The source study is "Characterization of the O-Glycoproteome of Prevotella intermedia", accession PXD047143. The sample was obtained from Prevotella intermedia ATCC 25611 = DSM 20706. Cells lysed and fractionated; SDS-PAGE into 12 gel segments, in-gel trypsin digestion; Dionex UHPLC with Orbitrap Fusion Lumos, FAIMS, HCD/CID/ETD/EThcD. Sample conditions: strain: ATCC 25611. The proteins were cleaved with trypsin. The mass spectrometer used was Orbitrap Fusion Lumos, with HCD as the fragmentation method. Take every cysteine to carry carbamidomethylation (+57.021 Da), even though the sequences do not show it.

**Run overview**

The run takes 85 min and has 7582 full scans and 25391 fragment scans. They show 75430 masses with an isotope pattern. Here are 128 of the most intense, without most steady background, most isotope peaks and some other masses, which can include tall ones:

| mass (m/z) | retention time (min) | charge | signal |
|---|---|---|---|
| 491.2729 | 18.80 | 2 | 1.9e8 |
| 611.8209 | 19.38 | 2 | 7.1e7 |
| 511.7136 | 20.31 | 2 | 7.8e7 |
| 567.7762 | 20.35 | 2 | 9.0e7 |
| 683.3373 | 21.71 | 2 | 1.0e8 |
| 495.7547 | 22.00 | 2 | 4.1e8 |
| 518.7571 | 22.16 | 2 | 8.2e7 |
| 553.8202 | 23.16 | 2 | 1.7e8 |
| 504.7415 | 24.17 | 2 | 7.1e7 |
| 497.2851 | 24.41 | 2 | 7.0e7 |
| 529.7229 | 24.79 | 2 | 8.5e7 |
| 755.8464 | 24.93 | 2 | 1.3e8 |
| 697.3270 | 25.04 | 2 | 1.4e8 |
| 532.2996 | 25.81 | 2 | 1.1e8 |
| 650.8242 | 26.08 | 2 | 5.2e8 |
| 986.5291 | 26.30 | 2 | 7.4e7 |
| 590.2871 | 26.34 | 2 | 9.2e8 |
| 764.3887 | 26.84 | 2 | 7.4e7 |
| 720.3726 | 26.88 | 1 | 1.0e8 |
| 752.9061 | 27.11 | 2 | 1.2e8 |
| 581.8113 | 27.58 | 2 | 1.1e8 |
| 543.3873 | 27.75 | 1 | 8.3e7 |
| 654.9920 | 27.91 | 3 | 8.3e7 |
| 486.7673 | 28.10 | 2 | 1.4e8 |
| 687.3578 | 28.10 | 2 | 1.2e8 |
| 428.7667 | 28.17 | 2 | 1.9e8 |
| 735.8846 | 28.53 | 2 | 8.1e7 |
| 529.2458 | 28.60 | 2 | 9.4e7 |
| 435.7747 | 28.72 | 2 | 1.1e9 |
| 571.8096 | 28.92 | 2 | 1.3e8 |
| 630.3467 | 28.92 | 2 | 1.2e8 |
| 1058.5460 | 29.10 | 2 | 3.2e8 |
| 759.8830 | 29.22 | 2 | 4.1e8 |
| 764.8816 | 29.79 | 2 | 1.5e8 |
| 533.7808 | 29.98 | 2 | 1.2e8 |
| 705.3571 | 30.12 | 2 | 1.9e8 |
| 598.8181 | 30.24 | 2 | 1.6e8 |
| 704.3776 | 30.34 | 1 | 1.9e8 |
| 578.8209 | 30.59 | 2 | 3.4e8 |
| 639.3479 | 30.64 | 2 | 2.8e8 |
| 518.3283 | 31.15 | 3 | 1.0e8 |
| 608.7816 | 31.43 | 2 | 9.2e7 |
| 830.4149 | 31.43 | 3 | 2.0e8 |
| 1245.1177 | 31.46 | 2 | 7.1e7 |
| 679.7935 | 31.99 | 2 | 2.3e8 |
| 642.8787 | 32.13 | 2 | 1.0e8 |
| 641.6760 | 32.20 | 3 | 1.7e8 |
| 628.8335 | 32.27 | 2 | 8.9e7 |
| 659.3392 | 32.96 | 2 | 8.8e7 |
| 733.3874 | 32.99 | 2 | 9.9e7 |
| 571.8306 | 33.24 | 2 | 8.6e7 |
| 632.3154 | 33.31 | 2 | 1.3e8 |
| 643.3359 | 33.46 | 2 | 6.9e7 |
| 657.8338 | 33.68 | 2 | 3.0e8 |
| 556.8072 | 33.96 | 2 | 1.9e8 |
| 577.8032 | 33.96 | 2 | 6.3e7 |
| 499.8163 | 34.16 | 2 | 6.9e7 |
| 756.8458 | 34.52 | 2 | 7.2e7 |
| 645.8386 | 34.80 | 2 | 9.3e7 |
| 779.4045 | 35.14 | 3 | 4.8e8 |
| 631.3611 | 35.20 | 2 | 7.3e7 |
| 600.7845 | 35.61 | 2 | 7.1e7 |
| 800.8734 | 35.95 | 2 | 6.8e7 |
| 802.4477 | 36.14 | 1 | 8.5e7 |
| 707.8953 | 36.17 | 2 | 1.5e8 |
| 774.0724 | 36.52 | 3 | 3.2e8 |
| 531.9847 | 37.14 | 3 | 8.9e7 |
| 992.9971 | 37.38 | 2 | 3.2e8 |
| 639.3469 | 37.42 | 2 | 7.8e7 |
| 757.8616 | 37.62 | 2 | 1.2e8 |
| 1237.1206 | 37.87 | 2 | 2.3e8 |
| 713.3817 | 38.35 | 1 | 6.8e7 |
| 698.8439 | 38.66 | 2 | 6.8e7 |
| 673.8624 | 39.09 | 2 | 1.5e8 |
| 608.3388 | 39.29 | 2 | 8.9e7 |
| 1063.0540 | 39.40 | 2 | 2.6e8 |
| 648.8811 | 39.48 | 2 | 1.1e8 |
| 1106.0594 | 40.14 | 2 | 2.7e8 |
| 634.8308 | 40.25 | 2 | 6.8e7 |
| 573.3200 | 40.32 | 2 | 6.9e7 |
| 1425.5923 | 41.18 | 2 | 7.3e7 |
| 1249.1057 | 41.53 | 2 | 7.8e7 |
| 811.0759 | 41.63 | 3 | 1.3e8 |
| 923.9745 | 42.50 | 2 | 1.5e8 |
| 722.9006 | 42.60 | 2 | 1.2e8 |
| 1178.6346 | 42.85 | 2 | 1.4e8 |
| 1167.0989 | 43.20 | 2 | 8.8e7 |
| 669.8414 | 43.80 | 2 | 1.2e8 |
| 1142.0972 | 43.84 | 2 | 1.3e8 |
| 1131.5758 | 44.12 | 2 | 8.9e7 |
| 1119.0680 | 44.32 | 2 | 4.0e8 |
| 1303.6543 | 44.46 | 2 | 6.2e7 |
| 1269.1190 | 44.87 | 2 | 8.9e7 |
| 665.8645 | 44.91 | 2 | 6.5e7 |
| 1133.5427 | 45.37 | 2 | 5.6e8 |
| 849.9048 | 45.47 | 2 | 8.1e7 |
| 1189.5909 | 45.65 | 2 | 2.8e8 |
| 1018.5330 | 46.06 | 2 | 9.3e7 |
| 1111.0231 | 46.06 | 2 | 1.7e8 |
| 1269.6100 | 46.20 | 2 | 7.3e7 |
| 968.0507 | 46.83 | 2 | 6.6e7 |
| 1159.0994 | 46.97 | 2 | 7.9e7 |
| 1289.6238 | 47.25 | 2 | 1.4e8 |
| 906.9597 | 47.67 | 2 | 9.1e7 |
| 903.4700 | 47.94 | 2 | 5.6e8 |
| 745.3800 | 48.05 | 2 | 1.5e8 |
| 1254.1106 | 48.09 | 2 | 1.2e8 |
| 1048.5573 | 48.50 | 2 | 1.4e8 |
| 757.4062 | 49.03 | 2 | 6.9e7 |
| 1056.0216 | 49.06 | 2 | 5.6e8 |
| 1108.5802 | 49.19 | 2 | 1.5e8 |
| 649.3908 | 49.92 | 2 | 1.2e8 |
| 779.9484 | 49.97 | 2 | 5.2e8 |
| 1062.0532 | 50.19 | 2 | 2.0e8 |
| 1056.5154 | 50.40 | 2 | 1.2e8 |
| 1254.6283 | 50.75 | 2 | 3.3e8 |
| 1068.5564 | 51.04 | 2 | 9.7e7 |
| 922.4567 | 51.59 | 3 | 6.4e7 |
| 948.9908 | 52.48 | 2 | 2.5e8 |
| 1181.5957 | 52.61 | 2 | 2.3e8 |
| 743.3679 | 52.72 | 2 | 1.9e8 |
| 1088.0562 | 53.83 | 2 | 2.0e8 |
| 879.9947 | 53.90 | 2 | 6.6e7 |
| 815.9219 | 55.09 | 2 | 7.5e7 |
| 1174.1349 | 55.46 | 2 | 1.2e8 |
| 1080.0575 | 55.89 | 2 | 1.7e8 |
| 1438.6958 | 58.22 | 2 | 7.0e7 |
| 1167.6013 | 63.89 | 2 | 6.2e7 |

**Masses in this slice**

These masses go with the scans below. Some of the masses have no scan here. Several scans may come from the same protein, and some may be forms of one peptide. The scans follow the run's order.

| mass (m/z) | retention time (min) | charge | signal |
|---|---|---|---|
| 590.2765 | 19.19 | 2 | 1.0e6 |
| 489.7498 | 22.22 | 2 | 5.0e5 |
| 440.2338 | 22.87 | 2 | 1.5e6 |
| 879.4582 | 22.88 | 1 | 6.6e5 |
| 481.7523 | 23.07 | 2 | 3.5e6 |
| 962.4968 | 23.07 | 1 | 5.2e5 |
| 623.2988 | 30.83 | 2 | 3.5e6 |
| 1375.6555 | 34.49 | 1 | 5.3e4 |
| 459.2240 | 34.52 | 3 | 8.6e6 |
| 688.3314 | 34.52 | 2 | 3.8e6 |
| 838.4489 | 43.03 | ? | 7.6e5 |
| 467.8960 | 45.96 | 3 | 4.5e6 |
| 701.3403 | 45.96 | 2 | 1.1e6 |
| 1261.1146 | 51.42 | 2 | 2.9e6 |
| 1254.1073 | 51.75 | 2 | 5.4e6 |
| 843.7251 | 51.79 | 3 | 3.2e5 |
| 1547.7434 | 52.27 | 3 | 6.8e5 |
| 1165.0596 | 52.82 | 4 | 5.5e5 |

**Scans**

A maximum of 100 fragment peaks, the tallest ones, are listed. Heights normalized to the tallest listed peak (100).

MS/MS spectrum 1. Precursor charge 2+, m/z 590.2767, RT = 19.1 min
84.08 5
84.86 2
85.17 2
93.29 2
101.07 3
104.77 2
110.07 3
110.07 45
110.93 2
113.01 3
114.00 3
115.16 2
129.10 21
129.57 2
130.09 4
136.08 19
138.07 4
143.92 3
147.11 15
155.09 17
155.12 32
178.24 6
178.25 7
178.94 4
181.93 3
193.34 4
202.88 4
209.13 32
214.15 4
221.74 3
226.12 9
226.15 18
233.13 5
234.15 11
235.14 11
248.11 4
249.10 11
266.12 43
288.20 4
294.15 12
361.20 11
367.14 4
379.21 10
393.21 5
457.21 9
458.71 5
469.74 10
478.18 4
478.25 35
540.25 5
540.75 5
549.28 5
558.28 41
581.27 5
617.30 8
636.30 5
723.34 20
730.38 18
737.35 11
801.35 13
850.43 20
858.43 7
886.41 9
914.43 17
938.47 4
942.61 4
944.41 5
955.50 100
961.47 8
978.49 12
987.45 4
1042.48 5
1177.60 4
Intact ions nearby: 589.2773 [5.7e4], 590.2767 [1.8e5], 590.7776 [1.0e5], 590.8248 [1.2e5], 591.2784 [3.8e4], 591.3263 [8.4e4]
Sequence: HQITGADYM(ox)K
Confidence in the match: 0.99
Protein: Elongation factor P (efp, A0A0H5AZ09)
Fragment assignments: 147.11 (y1), 294.15 (y2), 457.21 (y3), 801.35 (y7), 914.43 (y8), 1042.48 (y9), 266.12 (b2), 379.21 (b3), 723.34 (b7), 886.41 (b8), 129.10 (y1-H2O), 130.09 (y1-NH3), 393.21 (y3-CH4SO), 636.30 (y6-CH4SO), 737.35 (y7-CH4SO), 850.43 (y8-CH4SO), 978.49 (y9-CH4SO), 248.11 (b2-H2O), 249.10 (b2-NH3), 361.20 (b3-H2O), 558.28 (prec-CH4SO++), 581.27 (prec-H2O++), 84.08 (K-NH3 immonium), 101.07 (Q immonium), 110.07 (H immonium), 136.08 (Y immonium)

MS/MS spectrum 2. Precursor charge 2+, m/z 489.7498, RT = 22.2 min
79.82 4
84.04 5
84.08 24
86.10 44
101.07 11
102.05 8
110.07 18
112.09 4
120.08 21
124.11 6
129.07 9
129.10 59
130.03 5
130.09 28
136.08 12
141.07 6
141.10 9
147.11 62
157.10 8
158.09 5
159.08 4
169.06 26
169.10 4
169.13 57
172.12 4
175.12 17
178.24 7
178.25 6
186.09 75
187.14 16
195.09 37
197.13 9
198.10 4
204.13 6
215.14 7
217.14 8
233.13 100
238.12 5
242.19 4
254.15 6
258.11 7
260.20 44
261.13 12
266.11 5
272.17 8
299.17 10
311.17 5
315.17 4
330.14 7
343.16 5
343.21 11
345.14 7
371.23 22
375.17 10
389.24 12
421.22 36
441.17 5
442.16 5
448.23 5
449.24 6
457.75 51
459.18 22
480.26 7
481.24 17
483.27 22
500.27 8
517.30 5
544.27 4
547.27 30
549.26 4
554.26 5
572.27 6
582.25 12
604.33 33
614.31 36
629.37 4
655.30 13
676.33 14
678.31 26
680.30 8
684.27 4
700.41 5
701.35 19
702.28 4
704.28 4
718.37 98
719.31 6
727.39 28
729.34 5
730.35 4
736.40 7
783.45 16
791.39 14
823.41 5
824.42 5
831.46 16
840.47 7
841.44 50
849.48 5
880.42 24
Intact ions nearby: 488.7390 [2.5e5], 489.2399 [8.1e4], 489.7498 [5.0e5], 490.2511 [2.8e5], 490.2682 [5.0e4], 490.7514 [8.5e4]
Sequence: M(ox)INSQEIK
Confidence in the match: 0.99
Protein: Elongation factor P (efp, A0A0H5AZ09)
Fragment assignments: 147.11 (y1), 260.20 (y2), 389.24 (y3), 517.30 (y4), 604.33 (y5), 718.37 (y6), 831.46 (y7), 261.13 (b2), 375.17 (b3), 719.31 (b6), 129.10 (y1-H2O), 130.09 (y1-NH3), 242.19 (y2-H2O), 371.23 (y3-H2O), 500.27 (y4-NH3), 701.35 (y6-NH3), 197.13 (b2-CH4SO), 311.17 (b3-CH4SO), 655.30 (b6-CH4SO), 702.28 (b6-NH3), 233.13 (a2), 457.75 (prec-CH4SO++), 481.24 (prec-NH3++), 315.17 (internal-INS), 330.14 (internal-NSQ), 345.14 (internal-SQE), 459.18 (internal-NSQE), 84.04 (E-H2O immonium), 84.08 (K-NH3 immonium), 86.10 (L/I immonium), 101.07 (Q immonium), 102.05 (E immonium)

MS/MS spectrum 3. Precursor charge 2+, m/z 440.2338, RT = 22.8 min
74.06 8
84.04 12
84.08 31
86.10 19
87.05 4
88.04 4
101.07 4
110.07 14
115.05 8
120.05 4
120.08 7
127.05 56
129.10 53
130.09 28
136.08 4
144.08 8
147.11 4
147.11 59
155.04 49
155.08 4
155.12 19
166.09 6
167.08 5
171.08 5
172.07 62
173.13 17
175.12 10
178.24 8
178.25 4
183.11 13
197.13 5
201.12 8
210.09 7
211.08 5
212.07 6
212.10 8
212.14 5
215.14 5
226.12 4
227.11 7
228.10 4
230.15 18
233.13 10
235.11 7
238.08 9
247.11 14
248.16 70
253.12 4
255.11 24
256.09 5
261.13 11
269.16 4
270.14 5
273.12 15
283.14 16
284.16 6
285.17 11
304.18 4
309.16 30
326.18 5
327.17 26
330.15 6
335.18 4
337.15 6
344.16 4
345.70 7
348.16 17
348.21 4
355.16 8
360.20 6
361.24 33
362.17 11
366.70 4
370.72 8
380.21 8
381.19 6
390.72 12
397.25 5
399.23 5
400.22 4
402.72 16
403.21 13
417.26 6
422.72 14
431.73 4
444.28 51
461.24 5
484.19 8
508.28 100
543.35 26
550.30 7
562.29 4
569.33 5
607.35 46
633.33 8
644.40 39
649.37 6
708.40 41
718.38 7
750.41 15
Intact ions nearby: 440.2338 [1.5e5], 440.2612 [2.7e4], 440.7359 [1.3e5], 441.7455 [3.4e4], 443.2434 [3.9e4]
Sequence: GNTVM(ox)ITK
Confidence in the match: 0.99
Protein: Elongation factor P (efp, A0A0H5AZ09)
Fragment assignments: 147.11 (y1), 248.16 (y2), 361.24 (y3), 508.28 (y4), 607.35 (y5), 304.18 (y5++), 708.40 (y6), 172.07 (b2), 273.12 (b3), 129.10 (y1-H2O), 130.09 (y1-NH3), 230.15 (y2-H2O), 444.28 (y4-CH4SO), 543.35 (y5-CH4SO), 644.40 (y6-CH4SO), 345.70 (y6-H2O++), 402.72 (y7-H2O++), 403.21 (y7-NH3++), 155.04 (b2-NH3), 255.11 (b3-H2O), 256.09 (b3-NH3), 355.16 (b4-NH3), 144.08 (a2), 173.13 (internal-TV-CO), 183.11 (internal-TV-H2O), 197.13 (internal-IT-H2O), 201.12 (internal-TV), 215.14 (internal-IT), 233.13 (internal-M(ox)I-CO), 247.11 (internal-VM(ox)), 261.13 (internal-M(ox)I), 330.15 (internal-TVM(ox)-H2O), 344.16 (internal-M(ox)IT-H2O), 348.16 (internal-TVM(ox)), 360.20 (internal-VM(ox)I), 362.17 (internal-M(ox)IT), 461.24 (internal-TVM(ox)I), 74.06 (T immonium), 84.08 (K-NH3 immonium), 86.10 (L/I immonium), 87.05 (N immonium)

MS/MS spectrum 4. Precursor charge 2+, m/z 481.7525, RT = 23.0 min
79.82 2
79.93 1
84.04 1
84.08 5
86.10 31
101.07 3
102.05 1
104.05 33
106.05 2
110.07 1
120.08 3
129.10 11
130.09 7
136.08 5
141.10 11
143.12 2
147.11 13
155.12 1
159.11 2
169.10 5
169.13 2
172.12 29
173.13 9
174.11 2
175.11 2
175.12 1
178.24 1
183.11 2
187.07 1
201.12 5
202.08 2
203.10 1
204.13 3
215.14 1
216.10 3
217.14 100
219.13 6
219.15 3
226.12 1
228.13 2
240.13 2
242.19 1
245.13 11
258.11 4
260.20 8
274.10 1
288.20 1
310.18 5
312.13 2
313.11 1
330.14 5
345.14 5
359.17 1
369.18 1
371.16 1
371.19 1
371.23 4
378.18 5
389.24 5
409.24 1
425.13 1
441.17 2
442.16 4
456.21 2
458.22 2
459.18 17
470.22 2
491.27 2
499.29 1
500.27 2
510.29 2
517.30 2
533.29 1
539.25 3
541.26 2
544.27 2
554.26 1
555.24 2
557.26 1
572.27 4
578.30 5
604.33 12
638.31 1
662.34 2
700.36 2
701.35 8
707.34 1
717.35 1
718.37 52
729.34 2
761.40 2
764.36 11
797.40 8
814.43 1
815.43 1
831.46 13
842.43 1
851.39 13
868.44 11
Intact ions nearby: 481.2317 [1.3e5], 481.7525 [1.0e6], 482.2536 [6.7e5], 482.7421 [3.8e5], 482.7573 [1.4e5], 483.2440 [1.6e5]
Compared with scan 2, the neutral mass is about 15.99 Da lighter. Recurring here: scan 2's y1, y2, y3, y4, y5, y6 and y7. Moved by the same mass: scan 2's b2 to 245.13, b3 to 359.17.
Sequence: MINSQEIK
Confidence in the match: 0.99
Protein: Elongation factor P (efp, A0A0H5AZ09)
Fragment assignments: 147.11 (y1), 260.20 (y2), 389.24 (y3), 517.30 (y4), 604.33 (y5), 718.37 (y6), 831.46 (y7), 245.13 (b2), 359.17 (b3), 129.10 (y1-H2O), 130.09 (y1-NH3), 242.19 (y2-H2O), 371.23 (y3-H2O), 499.29 (y4-H2O), 500.27 (y4-NH3), 700.36 (y6-H2O), 701.35 (y6-NH3), 814.43 (y7-NH3), 217.14 (a2), 202.08 (internal-NS), 216.10 (internal-SQ), 228.13 (internal-IN), 258.11 (internal-QE), 312.13 (internal-NSQ-H2O), 330.14 (internal-NSQ), 345.14 (internal-SQE), 371.19 (internal-QEI), 458.22 (internal-SQEI), 459.18 (internal-NSQE), 84.04 (E-H2O immonium), 84.08 (K-NH3 immonium), 86.10 (L/I immonium), 101.07 (Q immonium), 102.05 (E immonium), 104.05 (M immonium)

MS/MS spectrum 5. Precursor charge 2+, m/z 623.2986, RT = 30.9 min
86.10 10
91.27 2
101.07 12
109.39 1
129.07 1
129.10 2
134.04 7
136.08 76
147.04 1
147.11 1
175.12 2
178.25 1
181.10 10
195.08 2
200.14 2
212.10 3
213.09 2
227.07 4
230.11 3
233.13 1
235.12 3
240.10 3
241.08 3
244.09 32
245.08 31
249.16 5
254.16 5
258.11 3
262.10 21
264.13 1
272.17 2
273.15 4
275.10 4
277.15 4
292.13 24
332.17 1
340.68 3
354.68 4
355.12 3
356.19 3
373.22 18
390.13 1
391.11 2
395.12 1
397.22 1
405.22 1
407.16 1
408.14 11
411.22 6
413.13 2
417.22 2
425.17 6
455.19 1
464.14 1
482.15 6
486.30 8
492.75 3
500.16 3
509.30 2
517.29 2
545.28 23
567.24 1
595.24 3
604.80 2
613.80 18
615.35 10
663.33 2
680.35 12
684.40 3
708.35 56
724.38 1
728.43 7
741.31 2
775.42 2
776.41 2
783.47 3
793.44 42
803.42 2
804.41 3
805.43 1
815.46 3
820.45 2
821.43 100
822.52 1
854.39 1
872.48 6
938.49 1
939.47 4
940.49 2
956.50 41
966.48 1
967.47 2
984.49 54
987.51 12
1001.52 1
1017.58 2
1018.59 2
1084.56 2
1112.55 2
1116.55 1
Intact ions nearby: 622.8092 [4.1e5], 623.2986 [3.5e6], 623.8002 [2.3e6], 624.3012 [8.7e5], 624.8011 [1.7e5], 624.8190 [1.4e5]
Sequence: RPYQYLYQD
Confidence in the match: 0.99
Protein: Elongation factor P (efp, A0A0H5AZ09)
Fragment assignments: 134.04 (y1), 262.10 (y2), 425.17 (y3), 254.16 (b2), 417.22 (b3), 545.28 (b4), 273.15 (b4++), 708.35 (b5), 354.68 (b5++), 821.43 (b6), 411.22 (b6++), 984.49 (b7), 492.75 (b7++), 1112.55 (b8), 244.09 (y2-H2O), 245.08 (y2-NH3), 407.16 (y3-H2O), 408.14 (y3-NH3), 803.42 (b6-H2O), 804.41 (b6-NH3), 966.48 (b7-H2O), 967.47 (b7-NH3), 517.29 (a4), 680.35 (a5), 793.44 (a6), 956.50 (a7), 1084.56 (a8), 249.16 (internal-YL-CO), 264.13 (internal-YQ-CO), 277.15 (internal-YL), 292.13 (internal-YQ), 405.22 (internal-QYL), 455.19 (internal-YQY), 86.10 (L/I immonium), 101.07 (Q immonium), 136.08 (Y immonium)

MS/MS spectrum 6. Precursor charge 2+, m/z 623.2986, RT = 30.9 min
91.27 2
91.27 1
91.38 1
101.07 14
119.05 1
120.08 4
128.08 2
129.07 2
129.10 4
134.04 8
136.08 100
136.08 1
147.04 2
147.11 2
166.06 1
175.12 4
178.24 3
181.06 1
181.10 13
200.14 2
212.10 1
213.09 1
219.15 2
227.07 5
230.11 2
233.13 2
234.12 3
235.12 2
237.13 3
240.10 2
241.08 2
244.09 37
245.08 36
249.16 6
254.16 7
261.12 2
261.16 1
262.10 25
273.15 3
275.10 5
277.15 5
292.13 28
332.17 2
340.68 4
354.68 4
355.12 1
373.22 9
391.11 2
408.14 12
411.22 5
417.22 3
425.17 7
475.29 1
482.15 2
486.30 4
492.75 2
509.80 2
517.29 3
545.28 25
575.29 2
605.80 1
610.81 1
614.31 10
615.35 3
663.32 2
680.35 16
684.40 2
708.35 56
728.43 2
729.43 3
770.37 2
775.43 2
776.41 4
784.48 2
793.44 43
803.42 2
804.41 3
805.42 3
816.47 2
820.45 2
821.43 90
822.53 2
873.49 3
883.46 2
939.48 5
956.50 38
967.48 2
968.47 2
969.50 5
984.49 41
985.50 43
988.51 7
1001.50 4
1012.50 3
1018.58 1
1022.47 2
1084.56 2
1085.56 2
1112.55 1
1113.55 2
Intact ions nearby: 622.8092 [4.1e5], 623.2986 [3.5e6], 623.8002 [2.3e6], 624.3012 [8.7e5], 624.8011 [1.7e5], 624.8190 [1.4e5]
The same precursor as scan 5 and at about the same time. Recurring here: scan 5's b6, b6++, b7, b7++, b8, y1, y2 and y3.
Sequence: RPYQYLYQD
Confidence in the match: 0.99
Protein: Elongation factor P (efp, A0A0H5AZ09)
Fragment assignments: 134.04 (y1), 262.10 (y2), 425.17 (y3), 254.16 (b2), 417.22 (b3), 545.28 (b4), 273.15 (b4++), 708.35 (b5), 354.68 (b5++), 821.43 (b6), 411.22 (b6++), 984.49 (b7), 492.75 (b7++), 1112.55 (b8), 244.09 (y2-H2O), 245.08 (y2-NH3), 408.14 (y3-NH3), 237.13 (b2-NH3), 803.42 (b6-H2O), 804.41 (b6-NH3), 517.29 (a4), 680.35 (a5), 793.44 (a6), 956.50 (a7), 1084.56 (a8), 233.13 (internal-PY-CO), 249.16 (internal-YL-CO), 261.12 (internal-PY), 277.15 (internal-YL), 292.13 (internal-YQ), 101.07 (Q immonium), 136.08 (Y immonium), 985.50 (b7 isotope), 1085.56 (a8 isotope), 1113.55 (b8 isotope)

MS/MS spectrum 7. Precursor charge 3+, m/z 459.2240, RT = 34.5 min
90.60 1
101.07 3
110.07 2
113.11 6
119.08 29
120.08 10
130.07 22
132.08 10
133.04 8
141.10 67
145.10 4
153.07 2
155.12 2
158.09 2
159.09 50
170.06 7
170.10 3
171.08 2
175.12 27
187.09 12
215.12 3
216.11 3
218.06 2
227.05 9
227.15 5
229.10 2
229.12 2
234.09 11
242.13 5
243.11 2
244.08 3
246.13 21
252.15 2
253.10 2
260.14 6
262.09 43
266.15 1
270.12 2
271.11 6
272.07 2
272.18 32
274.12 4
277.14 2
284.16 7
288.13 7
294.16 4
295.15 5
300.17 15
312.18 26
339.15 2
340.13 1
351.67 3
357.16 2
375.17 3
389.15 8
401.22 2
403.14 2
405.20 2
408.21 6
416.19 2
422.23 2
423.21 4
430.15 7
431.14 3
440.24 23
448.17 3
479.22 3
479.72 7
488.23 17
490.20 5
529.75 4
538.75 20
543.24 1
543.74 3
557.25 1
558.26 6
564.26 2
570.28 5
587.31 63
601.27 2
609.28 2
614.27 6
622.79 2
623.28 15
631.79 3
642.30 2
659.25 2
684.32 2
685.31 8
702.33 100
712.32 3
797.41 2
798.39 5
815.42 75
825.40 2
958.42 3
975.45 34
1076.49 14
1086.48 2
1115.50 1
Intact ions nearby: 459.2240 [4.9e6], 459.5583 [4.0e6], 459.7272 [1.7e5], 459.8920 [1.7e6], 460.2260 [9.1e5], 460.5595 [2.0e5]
Sequence: IWTCIDFQHR
Confidence in the match: 0.99
Protein: Elongation factor P (efp, A0A0H5AZ09)
Fragment assignments: 175.12 (y1), 312.18 (y2), 440.24 (y3), 587.31 (y4), 294.16 (y4++), 702.33 (y5), 351.67 (y5++), 815.42 (y6), 408.21 (y6++), 975.45 (y7), 488.23 (y7++), 1076.49 (y8), 538.75 (y8++), 631.79 (y9++), 300.17 (b2), 401.22 (b3), 158.09 (y1-NH3), 295.15 (y2-NH3), 422.23 (y3-H2O), 423.21 (y3-NH3), 570.28 (y4-NH3), 684.32 (y5-H2O), 685.31 (y5-NH3), 797.41 (y6-H2O), 798.39 (y6-NH3), 958.42 (y7-NH3), 479.22 (y7-H2O++), 479.72 (y7-NH3++), 529.75 (y8-H2O++), 622.79 (y9-H2O++), 623.28 (y9-NH3++), 543.24 (b4-H2O), 272.18 (a2), 229.12 (internal-ID), 234.09 (internal-TC-CO), 244.08 (internal-TC-H2O), 246.13 (internal-CI-CO), 260.14 (internal-WT-CO), 262.09 (internal-TC), 270.12 (internal-WT-H2O), 274.12 (internal-CI), 288.13 (internal-WT), 357.16 (internal-TCI-H2O), 375.17 (internal-TCI), 389.15 (internal-CID), 430.15 (internal-WTC-H2O), 448.17 (internal-WTC), 490.20 (internal-TCID), 101.07 (Q immonium), 110.07 (H immonium), 120.08 (F immonium), 133.04 (C(cam) immonium), 159.09 (W immonium)

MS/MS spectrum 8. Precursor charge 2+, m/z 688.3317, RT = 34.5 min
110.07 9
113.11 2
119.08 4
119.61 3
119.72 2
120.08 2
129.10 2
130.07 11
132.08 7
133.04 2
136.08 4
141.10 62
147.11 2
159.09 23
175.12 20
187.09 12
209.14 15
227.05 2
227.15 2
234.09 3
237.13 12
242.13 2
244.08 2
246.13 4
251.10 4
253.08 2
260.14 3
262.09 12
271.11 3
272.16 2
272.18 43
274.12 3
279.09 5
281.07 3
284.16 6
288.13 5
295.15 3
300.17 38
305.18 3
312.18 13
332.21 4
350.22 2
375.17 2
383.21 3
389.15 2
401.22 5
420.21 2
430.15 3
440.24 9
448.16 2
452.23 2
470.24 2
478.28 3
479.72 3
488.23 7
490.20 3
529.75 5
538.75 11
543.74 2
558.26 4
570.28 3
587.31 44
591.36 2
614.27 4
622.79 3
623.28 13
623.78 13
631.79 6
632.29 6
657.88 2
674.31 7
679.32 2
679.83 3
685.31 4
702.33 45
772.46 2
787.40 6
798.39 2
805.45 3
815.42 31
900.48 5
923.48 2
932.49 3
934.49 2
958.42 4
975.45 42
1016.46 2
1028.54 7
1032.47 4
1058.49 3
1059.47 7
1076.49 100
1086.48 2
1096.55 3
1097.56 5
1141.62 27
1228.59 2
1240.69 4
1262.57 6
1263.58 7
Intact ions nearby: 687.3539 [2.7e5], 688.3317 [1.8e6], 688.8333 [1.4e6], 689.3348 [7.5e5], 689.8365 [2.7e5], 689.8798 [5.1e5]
Same neutral mass as scan 7, in a different charge state and at about the same time. Recurring here: that scan's y4, y5, y6, y7, y7++, y8, y8++ and y9++.
Sequence: IWTCIDFQHR
Confidence in the match: 0.99
Protein: Elongation factor P (efp, A0A0H5AZ09)
Fragment assignments: 175.12 (y1), 312.18 (y2), 440.24 (y3), 587.31 (y4), 702.33 (y5), 815.42 (y6), 975.45 (y7), 488.23 (y7++), 1076.49 (y8), 538.75 (y8++), 1262.57 (y9), 631.79 (y9++), 300.17 (b2), 401.22 (b3), 295.15 (y2-NH3), 570.28 (y4-NH3), 685.31 (y5-NH3), 798.39 (y6-NH3), 958.42 (y7-NH3), 479.72 (y7-NH3++), 1058.49 (y8-H2O), 1059.47 (y8-NH3), 529.75 (y8-H2O++), 622.79 (y9-H2O++), 623.28 (y9-NH3++), 383.21 (b3-H2O), 272.18 (a2), 679.32 (prec-H2O++), 234.09 (internal-TC-CO), 244.08 (internal-TC-H2O), 246.13 (internal-CI-CO), 260.14 (internal-WT-CO), 262.09 (internal-TC), 274.12 (internal-CI), 288.13 (internal-WT), 375.17 (internal-TCI), 389.15 (internal-CID), 430.15 (internal-WTC-H2O), 448.16 (internal-WTC), 490.20 (internal-TCID), 110.07 (H immonium), 120.08 (F immonium), 133.04 (C(cam) immonium), 159.09 (W immonium), 623.78 (y9-NH3++ isotope), 632.29 (y9++ isotope), 679.83 (prec-H2O++ isotope), 1263.58 (y9 isotope)

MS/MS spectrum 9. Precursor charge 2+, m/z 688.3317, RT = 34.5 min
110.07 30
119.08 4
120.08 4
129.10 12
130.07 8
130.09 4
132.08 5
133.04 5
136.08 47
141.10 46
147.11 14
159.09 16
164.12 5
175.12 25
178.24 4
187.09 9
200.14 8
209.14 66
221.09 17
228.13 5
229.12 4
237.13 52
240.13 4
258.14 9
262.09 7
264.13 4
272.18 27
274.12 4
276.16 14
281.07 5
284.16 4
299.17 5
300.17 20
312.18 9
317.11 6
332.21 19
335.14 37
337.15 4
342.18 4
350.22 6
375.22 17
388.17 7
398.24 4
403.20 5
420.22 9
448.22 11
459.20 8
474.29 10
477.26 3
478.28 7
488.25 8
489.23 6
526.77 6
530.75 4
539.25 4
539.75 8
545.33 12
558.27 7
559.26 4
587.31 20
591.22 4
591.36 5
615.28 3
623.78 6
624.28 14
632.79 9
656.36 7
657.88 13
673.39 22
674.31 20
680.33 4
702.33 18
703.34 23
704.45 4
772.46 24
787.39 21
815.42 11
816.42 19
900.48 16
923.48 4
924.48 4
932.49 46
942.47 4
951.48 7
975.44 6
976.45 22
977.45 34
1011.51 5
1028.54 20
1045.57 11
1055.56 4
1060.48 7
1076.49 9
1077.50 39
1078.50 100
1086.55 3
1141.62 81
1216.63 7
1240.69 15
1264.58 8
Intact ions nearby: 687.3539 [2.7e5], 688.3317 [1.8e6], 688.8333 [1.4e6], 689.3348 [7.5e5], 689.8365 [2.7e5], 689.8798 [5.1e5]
The same precursor as scan 8 and at about the same time. Shared peaks include scan 8's b2, y1, y2, y4, y5, y6, y7 and y8.
Sequence: IWTCIDFQHR
Confidence in the match: 0.90
Protein: Elongation factor P (efp, A0A0H5AZ09)
Fragment assignments: 175.12 (y1), 312.18 (y2), 587.31 (y4), 702.33 (y5), 815.42 (y6), 975.44 (y7), 1076.49 (y8), 300.17 (b2), 272.18 (a2), 110.07 (H immonium), 120.08 (F immonium), 133.04 (C(cam) immonium), 159.09 (W immonium)

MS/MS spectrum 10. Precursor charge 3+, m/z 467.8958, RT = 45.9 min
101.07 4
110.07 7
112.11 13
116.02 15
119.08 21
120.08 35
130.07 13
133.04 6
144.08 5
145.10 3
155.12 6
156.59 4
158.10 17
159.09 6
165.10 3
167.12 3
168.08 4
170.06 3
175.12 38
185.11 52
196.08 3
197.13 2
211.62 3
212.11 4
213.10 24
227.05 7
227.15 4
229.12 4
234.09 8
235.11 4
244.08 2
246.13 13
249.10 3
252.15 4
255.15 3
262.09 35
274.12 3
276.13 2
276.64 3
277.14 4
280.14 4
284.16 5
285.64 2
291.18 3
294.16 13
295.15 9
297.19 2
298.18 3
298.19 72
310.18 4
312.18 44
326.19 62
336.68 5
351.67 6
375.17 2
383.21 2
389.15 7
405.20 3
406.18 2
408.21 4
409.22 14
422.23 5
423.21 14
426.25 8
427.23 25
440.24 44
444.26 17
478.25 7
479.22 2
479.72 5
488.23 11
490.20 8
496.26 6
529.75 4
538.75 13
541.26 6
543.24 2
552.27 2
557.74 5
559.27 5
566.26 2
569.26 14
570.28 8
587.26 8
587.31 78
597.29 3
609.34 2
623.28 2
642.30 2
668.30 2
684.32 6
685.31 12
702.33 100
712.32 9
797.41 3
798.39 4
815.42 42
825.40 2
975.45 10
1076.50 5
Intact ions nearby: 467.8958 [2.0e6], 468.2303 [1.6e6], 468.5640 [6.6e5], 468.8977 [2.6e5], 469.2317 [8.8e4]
Compared with scan 7, the neutral mass is about 26.02 Da heavier. The peaks in common include that scan's y5, y5++, y6, y6++, y7, y7++, y8 and y8++. Moved by the same mass: scan 7's b2 to 326.19, b3 to 427.23.
Sequence: (+26)-IWTCIDFQHR
Confidence in the match: 0.90
Protein: Elongation factor P (efp, A0A0H5AZ09)
Fragment assignments: 175.12 (y1), 312.18 (y2), 156.59 (y2++), 440.24 (y3), 587.31 (y4), 294.16 (y4++), 702.33 (y5), 351.67 (y5++), 815.42 (y6), 408.21 (y6++), 975.45 (y7), 488.23 (y7++), 1076.50 (y8), 538.75 (y8++), 326.19 (b2), 427.23 (b3), 587.26 (b4), 295.15 (y2-NH3), 422.23 (y3-H2O), 423.21 (y3-NH3), 212.11 (y3-NH3++), 570.28 (y4-NH3), 285.64 (y4-NH3++), 684.32 (y5-H2O), 685.31 (y5-NH3), 797.41 (y6-H2O), 798.39 (y6-NH3), 479.22 (y7-H2O++), 479.72 (y7-NH3++), 529.75 (y8-H2O++), 623.28 (y9-NH3++), 409.22 (b3-H2O), 569.26 (b4-H2O), 112.11 (a1), 298.19 (a2), 559.27 (a4), 229.12 (internal-ID), 234.09 (internal-TC-CO), 244.08 (internal-TC-H2O), 246.13 (internal-CI-CO), 262.09 (internal-TC), 274.12 (internal-CI), 276.13 (internal-FQ), 375.17 (internal-TCI), 389.15 (internal-CID), 490.20 (internal-TCID), 101.07 (Q immonium), 110.07 (H immonium), 120.08 (F immonium), 133.04 (C(cam) immonium), 159.09 (W immonium)

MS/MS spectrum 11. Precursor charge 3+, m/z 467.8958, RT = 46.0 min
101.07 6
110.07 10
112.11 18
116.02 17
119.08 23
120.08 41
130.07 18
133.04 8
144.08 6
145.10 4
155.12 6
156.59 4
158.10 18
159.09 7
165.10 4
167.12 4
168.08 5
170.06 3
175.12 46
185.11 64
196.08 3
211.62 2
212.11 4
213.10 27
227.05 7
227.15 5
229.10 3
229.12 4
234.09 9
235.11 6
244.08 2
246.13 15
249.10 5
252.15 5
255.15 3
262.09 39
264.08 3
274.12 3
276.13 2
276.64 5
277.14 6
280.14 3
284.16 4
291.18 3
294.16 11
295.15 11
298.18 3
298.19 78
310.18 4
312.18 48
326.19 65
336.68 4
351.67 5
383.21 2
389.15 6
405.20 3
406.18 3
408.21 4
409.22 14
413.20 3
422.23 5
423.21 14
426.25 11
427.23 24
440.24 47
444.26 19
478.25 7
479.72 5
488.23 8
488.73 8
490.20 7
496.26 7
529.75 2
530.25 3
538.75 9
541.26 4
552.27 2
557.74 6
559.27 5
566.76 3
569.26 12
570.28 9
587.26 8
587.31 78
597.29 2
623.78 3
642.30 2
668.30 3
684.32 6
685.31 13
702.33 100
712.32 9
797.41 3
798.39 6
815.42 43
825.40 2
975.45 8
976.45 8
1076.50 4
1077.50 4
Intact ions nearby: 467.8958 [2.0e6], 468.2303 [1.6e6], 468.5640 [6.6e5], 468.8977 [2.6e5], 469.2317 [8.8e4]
The same precursor as scan 10 and at about the same time. Shared peaks include scan 10's y5, y5++, y6, y6++, y7, y7++, y8 and y8++.
Sequence: (+26)-IWTCIDFQHR
Confidence in the match: 0.90
Protein: Elongation factor P (efp, A0A0H5AZ09)
Fragment assignments: 175.12 (y1), 312.18 (y2), 156.59 (y2++), 440.24 (y3), 587.31 (y4), 294.16 (y4++), 702.33 (y5), 351.67 (y5++), 815.42 (y6), 408.21 (y6++), 975.45 (y7), 488.23 (y7++), 1076.50 (y8), 538.75 (y8++), 326.19 (b2), 427.23 (b3), 587.26 (b4), 295.15 (y2-NH3), 422.23 (y3-H2O), 423.21 (y3-NH3), 212.11 (y3-NH3++), 570.28 (y4-NH3), 684.32 (y5-H2O), 685.31 (y5-NH3), 797.41 (y6-H2O), 798.39 (y6-NH3), 479.72 (y7-NH3++), 529.75 (y8-H2O++), 409.22 (b3-H2O), 569.26 (b4-H2O), 112.11 (a1), 298.19 (a2), 559.27 (a4), 229.12 (internal-ID), 234.09 (internal-TC-CO), 244.08 (internal-TC-H2O), 246.13 (internal-CI-CO), 262.09 (internal-TC), 274.12 (internal-CI), 276.13 (internal-FQ), 389.15 (internal-CID), 413.20 (internal-FQH), 490.20 (internal-TCID), 101.07 (Q immonium), 110.07 (H immonium), 120.08 (F immonium), 133.04 (C(cam) immonium), 159.09 (W immonium), 488.73 (y7++ isotope), 530.25 (y8-H2O++ isotope), 976.45 (y7 isotope), 1077.50 (y8 isotope)

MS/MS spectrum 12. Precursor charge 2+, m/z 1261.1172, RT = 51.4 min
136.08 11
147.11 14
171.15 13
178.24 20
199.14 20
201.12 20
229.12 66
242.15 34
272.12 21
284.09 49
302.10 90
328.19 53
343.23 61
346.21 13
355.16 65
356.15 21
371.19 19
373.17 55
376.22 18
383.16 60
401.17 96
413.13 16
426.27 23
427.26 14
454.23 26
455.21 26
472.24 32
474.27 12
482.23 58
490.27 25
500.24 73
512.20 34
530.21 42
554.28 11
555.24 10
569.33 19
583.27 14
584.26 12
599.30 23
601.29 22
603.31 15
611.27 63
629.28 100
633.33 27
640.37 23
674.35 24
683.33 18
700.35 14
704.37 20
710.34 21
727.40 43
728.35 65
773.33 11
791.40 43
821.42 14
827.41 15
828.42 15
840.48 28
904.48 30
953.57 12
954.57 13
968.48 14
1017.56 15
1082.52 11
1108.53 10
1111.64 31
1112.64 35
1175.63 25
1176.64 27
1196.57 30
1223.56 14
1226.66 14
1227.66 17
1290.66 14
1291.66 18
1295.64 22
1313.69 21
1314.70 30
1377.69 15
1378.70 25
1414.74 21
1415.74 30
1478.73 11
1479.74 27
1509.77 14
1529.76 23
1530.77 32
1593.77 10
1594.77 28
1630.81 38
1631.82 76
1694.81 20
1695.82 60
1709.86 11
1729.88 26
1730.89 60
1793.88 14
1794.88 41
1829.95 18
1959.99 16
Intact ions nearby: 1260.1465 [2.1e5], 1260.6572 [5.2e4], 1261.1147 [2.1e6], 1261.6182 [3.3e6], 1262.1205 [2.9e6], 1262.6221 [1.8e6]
Sequence: EGDVVEVVTDTSDGTILSAE(me)M(ox)PVK
Confidence in the match: 0.90
Protein: Elongation factor P (efp, A0A0H5AZ09)
Fragment assignments: 147.11 (y1), 343.23 (y3), 490.27 (y4), 633.33 (y5), 704.37 (y6), 791.40 (y7), 904.48 (y8), 1017.56 (y9), 1175.63 (y11), 1290.66 (y12), 1377.69 (y13), 1478.73 (y14), 1593.77 (y15), 1694.81 (y16), 1793.88 (y17), 302.10 (b3), 401.17 (b4), 500.24 (b5), 629.28 (b6), 728.35 (b7), 827.41 (b8), 426.27 (y4-CH4SO), 569.33 (y5-CH4SO), 640.37 (y6-CH4SO), 727.40 (y7-CH4SO), 840.48 (y8-CH4SO), 953.57 (y9-CH4SO), 1111.64 (y11-CH4SO), 1226.66 (y12-CH4SO), 1313.69 (y13-CH4SO), 1414.74 (y14-CH4SO), 1529.76 (y15-CH4SO), 1630.81 (y16-CH4SO), 1729.88 (y17-CH4SO), 284.09 (b3-H2O), 383.16 (b4-H2O), 482.23 (b5-H2O), 611.27 (b6-H2O), 710.34 (b7-H2O), 373.17 (a4), 472.24 (a5), 601.29 (a6), 700.35 (a7), 272.12 (internal-GDV), 328.19 (internal-VVE), 371.19 (internal-GDVV), 427.26 (internal-VVEV), 828.42 (b8 isotope), 954.57 (y9-CH4SO isotope), 1112.64 (y11-CH4SO isotope), 1176.64 (y11 isotope), 1227.66 (y12-CH4SO isotope), 1291.66 (y12 isotope), 1314.70 (y13-CH4SO isotope), 1378.70 (y13 isotope), 1415.74 (y14-CH4SO isotope), 1530.77 (y15-CH4SO isotope)

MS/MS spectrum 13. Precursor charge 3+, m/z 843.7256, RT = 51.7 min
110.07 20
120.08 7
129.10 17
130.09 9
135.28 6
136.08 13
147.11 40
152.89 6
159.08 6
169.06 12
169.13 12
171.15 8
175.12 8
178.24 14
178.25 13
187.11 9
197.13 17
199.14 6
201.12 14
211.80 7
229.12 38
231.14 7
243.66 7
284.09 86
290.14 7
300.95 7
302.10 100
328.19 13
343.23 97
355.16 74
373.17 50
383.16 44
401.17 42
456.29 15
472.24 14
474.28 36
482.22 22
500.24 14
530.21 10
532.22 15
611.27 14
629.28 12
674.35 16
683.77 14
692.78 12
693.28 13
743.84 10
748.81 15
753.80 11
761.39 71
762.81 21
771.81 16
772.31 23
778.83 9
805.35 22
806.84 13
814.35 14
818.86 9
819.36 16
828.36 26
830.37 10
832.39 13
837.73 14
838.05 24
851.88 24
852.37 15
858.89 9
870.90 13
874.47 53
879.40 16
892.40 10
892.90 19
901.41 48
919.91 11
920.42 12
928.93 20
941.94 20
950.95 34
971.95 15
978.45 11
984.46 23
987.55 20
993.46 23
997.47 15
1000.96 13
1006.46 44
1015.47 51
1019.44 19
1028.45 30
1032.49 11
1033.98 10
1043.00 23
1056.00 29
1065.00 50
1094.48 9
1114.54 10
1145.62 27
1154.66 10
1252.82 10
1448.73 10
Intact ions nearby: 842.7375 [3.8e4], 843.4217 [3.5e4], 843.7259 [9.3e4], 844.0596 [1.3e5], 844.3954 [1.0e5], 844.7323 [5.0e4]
Against scan 12, the neutral mass is about 7.94 Da heavier. Shared peaks include scan 12's b3, b4, b5, b6, y1 and y3.
Sequence: EGDVVEVVTDTSDGTILSAEMPVK with a calcium ion in place of two protons (+37.947 Da) (unlocalised)
Confidence in the match: 0.90
Protein: Elongation factor P (efp, A0A0H5AZ09)
Fragment assignments: 147.11 (y1), 343.23 (y3), 474.28 (y4), 674.35 (y6), 761.39 (y7), 874.47 (y8), 987.55 (y9), 1145.62 (y11), 1448.73 (y14), 851.88 (y16++), 901.41 (y17++), 950.95 (y18++), 1015.47 (y19++), 1065.00 (y20++), 1114.54 (y21++), 302.10 (b3), 401.17 (b4), 500.24 (b5), 629.28 (b6), 129.10 (y1-H2O), 130.09 (y1-NH3), 892.40 (y17-H2O++), 892.90 (y17-NH3++), 941.94 (y18-H2O++), 1006.46 (y19-H2O++), 1056.00 (y20-H2O++), 169.06 (b2-H2O), 284.09 (b3-H2O), 383.16 (b4-H2O), 482.22 (b5-H2O), 611.27 (b6-H2O), 159.08 (a2), 373.17 (a4), 472.24 (a5), 837.73 (prec-H2O+++), 838.05 (prec-NH3+++), 169.13 (internal-PV-CO), 171.15 (internal-VV-CO), 197.13 (internal-PV), 199.14 (internal-VV), 201.12 (internal-VT), 229.12 (internal-VE), 328.19 (internal-VVE)

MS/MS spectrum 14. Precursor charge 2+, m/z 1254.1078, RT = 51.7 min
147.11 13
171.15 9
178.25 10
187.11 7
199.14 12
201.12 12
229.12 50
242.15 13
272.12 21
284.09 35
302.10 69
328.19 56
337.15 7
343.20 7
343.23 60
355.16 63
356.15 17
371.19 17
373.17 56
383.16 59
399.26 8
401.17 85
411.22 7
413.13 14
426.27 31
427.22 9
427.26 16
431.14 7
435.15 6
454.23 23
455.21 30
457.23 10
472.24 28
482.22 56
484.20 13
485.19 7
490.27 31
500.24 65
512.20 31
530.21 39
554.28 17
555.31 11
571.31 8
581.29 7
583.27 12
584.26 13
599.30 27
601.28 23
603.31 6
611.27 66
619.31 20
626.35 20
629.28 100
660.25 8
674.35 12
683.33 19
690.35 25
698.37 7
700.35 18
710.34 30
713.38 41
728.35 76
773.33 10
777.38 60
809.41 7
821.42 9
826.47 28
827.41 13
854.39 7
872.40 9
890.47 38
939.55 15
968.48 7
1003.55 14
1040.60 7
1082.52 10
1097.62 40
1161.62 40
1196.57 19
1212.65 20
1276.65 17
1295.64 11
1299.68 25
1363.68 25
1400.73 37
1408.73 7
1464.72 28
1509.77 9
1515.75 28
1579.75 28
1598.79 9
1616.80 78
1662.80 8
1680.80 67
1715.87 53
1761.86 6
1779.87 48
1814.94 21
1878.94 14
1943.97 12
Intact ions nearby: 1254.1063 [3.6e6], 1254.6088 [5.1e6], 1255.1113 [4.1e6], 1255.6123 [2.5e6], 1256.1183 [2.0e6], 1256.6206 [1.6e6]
Relative to scan 12, this peptide measures about 14.02 Da lighter. Shared peaks include that scan's b4, b5, b6, b7, b8, y1, y3 and y4. Moved by the same mass: that scan's y5 to 619.31, y6 to 690.35, y7 to 777.38, y8 to 890.47, y9 to 1003.55.
Sequence: EGDVVEVVTDTSDGTILSAEM(ox)PVK
Confidence in the match: 0.99
Protein: Elongation factor P (efp, A0A0H5AZ09)
Fragment assignments: 147.11 (y1), 343.23 (y3), 490.27 (y4), 619.31 (y5), 690.35 (y6), 777.38 (y7), 890.47 (y8), 1003.55 (y9), 1161.62 (y11), 1276.65 (y12), 1363.68 (y13), 1464.72 (y14), 1579.75 (y15), 1680.80 (y16), 1779.87 (y17), 1878.94 (y18), 302.10 (b3), 401.17 (b4), 500.24 (b5), 629.28 (b6), 728.35 (b7), 827.41 (b8), 426.27 (y4-CH4SO), 555.31 (y5-CH4SO), 626.35 (y6-CH4SO), 713.38 (y7-CH4SO), 826.47 (y8-CH4SO), 939.55 (y9-CH4SO), 1040.60 (y10-CH4SO), 1097.62 (y11-CH4SO), 1212.65 (y12-CH4SO), 1299.68 (y13-CH4SO), 1400.73 (y14-CH4SO), 1515.75 (y15-CH4SO), 1616.80 (y16-CH4SO), 1662.80 (y16-H2O), 1715.87 (y17-CH4SO), 1761.86 (y17-H2O), 1814.94 (y18-CH4SO), 1943.97 (y19-CH4SO), 284.09 (b3-H2O), 383.16 (b4-H2O), 482.22 (b5-H2O), 611.27 (b6-H2O), 710.34 (b7-H2O), 809.41 (b8-H2O), 373.17 (a4), 472.24 (a5), 601.28 (a6), 700.35 (a7), 171.15 (internal-VV-CO), 199.14 (internal-VV), 201.12 (internal-VT), 229.12 (internal-VE), 272.12 (internal-GDV), 328.19 (internal-VVE), 371.19 (internal-GDVV), 427.26 (internal-VVEV), 435.15 (internal-SAEM(ox))

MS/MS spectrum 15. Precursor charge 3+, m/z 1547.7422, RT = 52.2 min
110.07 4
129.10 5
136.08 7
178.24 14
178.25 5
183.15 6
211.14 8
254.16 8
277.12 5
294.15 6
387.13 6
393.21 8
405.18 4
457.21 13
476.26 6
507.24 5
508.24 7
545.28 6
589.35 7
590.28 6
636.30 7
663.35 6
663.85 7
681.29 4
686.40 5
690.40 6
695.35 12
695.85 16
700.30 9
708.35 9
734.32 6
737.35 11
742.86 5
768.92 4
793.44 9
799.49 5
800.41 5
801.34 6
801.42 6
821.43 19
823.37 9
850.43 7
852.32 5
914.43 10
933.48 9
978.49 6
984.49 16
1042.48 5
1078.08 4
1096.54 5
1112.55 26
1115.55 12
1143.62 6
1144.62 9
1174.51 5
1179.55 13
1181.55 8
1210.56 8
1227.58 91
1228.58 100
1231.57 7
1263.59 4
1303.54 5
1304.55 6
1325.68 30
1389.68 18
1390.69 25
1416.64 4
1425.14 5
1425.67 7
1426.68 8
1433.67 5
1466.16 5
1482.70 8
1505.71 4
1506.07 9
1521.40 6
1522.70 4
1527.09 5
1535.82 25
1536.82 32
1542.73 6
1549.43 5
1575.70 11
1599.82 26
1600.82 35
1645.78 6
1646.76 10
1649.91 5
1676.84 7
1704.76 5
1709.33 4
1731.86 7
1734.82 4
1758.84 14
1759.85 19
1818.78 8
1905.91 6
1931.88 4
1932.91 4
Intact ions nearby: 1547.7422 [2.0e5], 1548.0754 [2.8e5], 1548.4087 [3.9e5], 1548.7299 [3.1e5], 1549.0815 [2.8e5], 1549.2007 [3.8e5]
Relative to scan 1, the neutral mass is about 3461.67 Da heavier. Recurring here: scan 1's y2, y3, y7, y8 and y9.
Sequence: RPYQYLYQDPTGYIFM(ox)NQETFEQIPIPLHQITGADYM(ox)K
Confidence in the match: 0.99
Protein: Elongation factor P (efp, A0A0H5AZ09)
Fragment assignments: 294.15 (y2), 457.21 (y3), 700.30 (y6), 801.34 (y7), 914.43 (y8), 1042.48 (y9), 1179.55 (y10), 590.28 (y10++), 1389.68 (y12), 695.35 (y12++), 1599.82 (y14), 800.41 (y14++), 254.16 (b2), 545.28 (b4), 708.35 (b5), 821.43 (b6), 984.49 (b7), 1112.55 (b8), 1227.58 (b9), 1425.67 (b11), 1482.70 (b12), 1758.84 (b14), 1905.91 (b15), 129.10 (y1-H2O), 277.12 (y2-NH3), 393.21 (y3-CH4SO), 508.24 (y4-CH4SO), 636.30 (y6-CH4SO), 737.35 (y7-CH4SO), 850.43 (y8-CH4SO), 978.49 (y9-CH4SO), 1115.55 (y10-CH4SO), 1325.68 (y12-CH4SO), 663.35 (y12-CH4SO++), 1535.82 (y14-CH4SO), 1433.67 (y24-NH3++), 1210.56 (b9-NH3), 793.44 (a6), 405.18 (internal-FEQ), 476.26 (internal-PLHQ), 589.35 (internal-PLHQI), 686.40 (internal-PIPLHQ), 690.40 (internal-PLHQIT), 110.07 (H immonium), 136.08 (Y immonium), 663.85 (y12-CH4SO++ isotope), 695.85 (y12++ isotope), 1228.58 (b9 isotope), 1390.69 (y12 isotope), 1426.68 (b11 isotope), 1536.82 (y14-CH4SO isotope), 1600.82 (y14 isotope), 1759.85 (b14 isotope)

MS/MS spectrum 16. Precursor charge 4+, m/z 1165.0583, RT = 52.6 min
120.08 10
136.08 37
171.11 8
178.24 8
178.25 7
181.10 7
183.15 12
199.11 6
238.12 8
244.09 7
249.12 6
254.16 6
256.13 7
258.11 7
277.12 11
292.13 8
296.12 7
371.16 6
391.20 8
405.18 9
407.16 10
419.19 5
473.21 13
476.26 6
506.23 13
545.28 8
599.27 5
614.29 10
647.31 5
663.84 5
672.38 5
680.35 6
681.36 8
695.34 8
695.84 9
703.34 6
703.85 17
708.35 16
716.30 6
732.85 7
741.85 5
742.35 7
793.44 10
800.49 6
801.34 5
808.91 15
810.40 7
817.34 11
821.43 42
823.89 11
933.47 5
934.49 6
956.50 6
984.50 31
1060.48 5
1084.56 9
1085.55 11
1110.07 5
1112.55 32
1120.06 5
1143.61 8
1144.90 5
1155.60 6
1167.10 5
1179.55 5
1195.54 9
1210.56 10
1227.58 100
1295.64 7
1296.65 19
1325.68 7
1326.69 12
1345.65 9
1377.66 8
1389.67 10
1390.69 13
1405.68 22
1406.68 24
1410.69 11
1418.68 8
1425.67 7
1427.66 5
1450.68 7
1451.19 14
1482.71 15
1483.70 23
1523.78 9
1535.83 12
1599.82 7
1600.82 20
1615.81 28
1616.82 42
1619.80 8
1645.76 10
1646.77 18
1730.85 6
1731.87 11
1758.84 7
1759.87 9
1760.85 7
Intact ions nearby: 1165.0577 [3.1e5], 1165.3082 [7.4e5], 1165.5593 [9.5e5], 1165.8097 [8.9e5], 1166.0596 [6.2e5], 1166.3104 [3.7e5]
Sequence: RPYQYLYQDPTGYIFM(ox)NQETFEQIPIPLHQITGADYM(diox)K
Confidence in the match: 0.40
Protein: Elongation factor P (efp, A0A0H5AZ09), if the peptide is right
Fragment assignments: 473.21 (y3), 716.30 (y6), 817.34 (y7), 1195.54 (y10), 1405.68 (y12), 703.34 (y12++), 1615.81 (y14), 254.16 (b2), 545.28 (b4), 708.35 (b5), 821.43 (b6), 984.50 (b7), 1112.55 (b8), 1227.58 (b9), 614.29 (b9++), 1425.67 (b11), 1482.71 (b12), 741.85 (b12++), 1645.76 (b13), 1758.84 (b14), 292.13 (y2-H2O), 1210.56 (b9-NH3), 732.85 (b12-H2O++), 680.35 (a5), 793.44 (a6), 956.50 (a7), 1084.56 (a8), 1730.85 (a14), 238.12 (internal-PTG-H2O), 244.09 (internal-GAD), 256.13 (internal-PTG), 371.16 (internal-DPTG), 405.18 (internal-FEQ), 407.16 (internal-YQD), 419.19 (internal-PTGY), 476.26 (internal-PLHQ), 506.23 (internal-QETF), 120.08 (F immonium), 136.08 (Y immonium), 742.35 (b12++ isotope), 1406.68 (y12 isotope), 1483.70 (b12 isotope), 1616.82 (y14 isotope), 1646.77 (b13 isotope), 1731.87 (a14 isotope)

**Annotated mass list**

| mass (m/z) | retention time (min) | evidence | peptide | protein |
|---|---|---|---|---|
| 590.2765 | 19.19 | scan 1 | HQITGADYM(ox)K | efp |
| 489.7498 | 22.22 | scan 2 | M(ox)INSQEIK | efp |
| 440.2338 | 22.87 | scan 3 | GNTVM(ox)ITK | efp |
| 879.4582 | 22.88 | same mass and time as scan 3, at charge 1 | GNTVM(ox)ITK | efp |
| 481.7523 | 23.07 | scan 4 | MINSQEIK | efp |
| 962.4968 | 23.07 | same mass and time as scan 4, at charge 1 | MINSQEIK | efp |
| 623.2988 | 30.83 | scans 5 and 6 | RPYQYLYQD | efp |
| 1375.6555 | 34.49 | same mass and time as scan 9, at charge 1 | IWTCIDFQHR | efp |
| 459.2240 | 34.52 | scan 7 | IWTCIDFQHR | efp |
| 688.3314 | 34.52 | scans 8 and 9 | IWTCIDFQHR | efp |
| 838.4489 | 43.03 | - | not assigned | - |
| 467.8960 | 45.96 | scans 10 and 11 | (+26)-IWTCIDFQHR | efp |
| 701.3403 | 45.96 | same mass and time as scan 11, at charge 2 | (+26)-IWTCIDFQHR | efp |
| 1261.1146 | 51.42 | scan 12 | EGDVVEVVTDTSDGTILSAE(me)M(ox)PVK | efp |
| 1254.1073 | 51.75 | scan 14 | EGDVVEVVTDTSDGTILSAEM(ox)PVK | efp |
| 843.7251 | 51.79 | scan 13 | EGDVVEVVTDTSDGTILSAEMPVK and a calcium ion in place of two protons (+37.947 Da), position not fixed by the fragments | efp |
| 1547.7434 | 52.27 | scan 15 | RPYQYLYQDPTGYIFM(ox)NQETFEQIPIPLHQITGADYM(ox)K | efp |
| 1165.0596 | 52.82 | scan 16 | RPYQYLYQDPTGYIFM(ox)NQETFEQIPIPLHQITGADYM(diox)K (only a guess) | efp, if the peptide is right |

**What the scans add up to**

- Scans 1, 2, 3, 4, 5, 6, 7, 8, 9, 10, 11, 12, 13, 14 and 15: 7 peptides of Elongation factor P (efp, A0A0H5AZ09). These scans cover residues 1-8, 19-28, 33-40 and 68-129 of its 188 residues. Scan 16 may belong here too.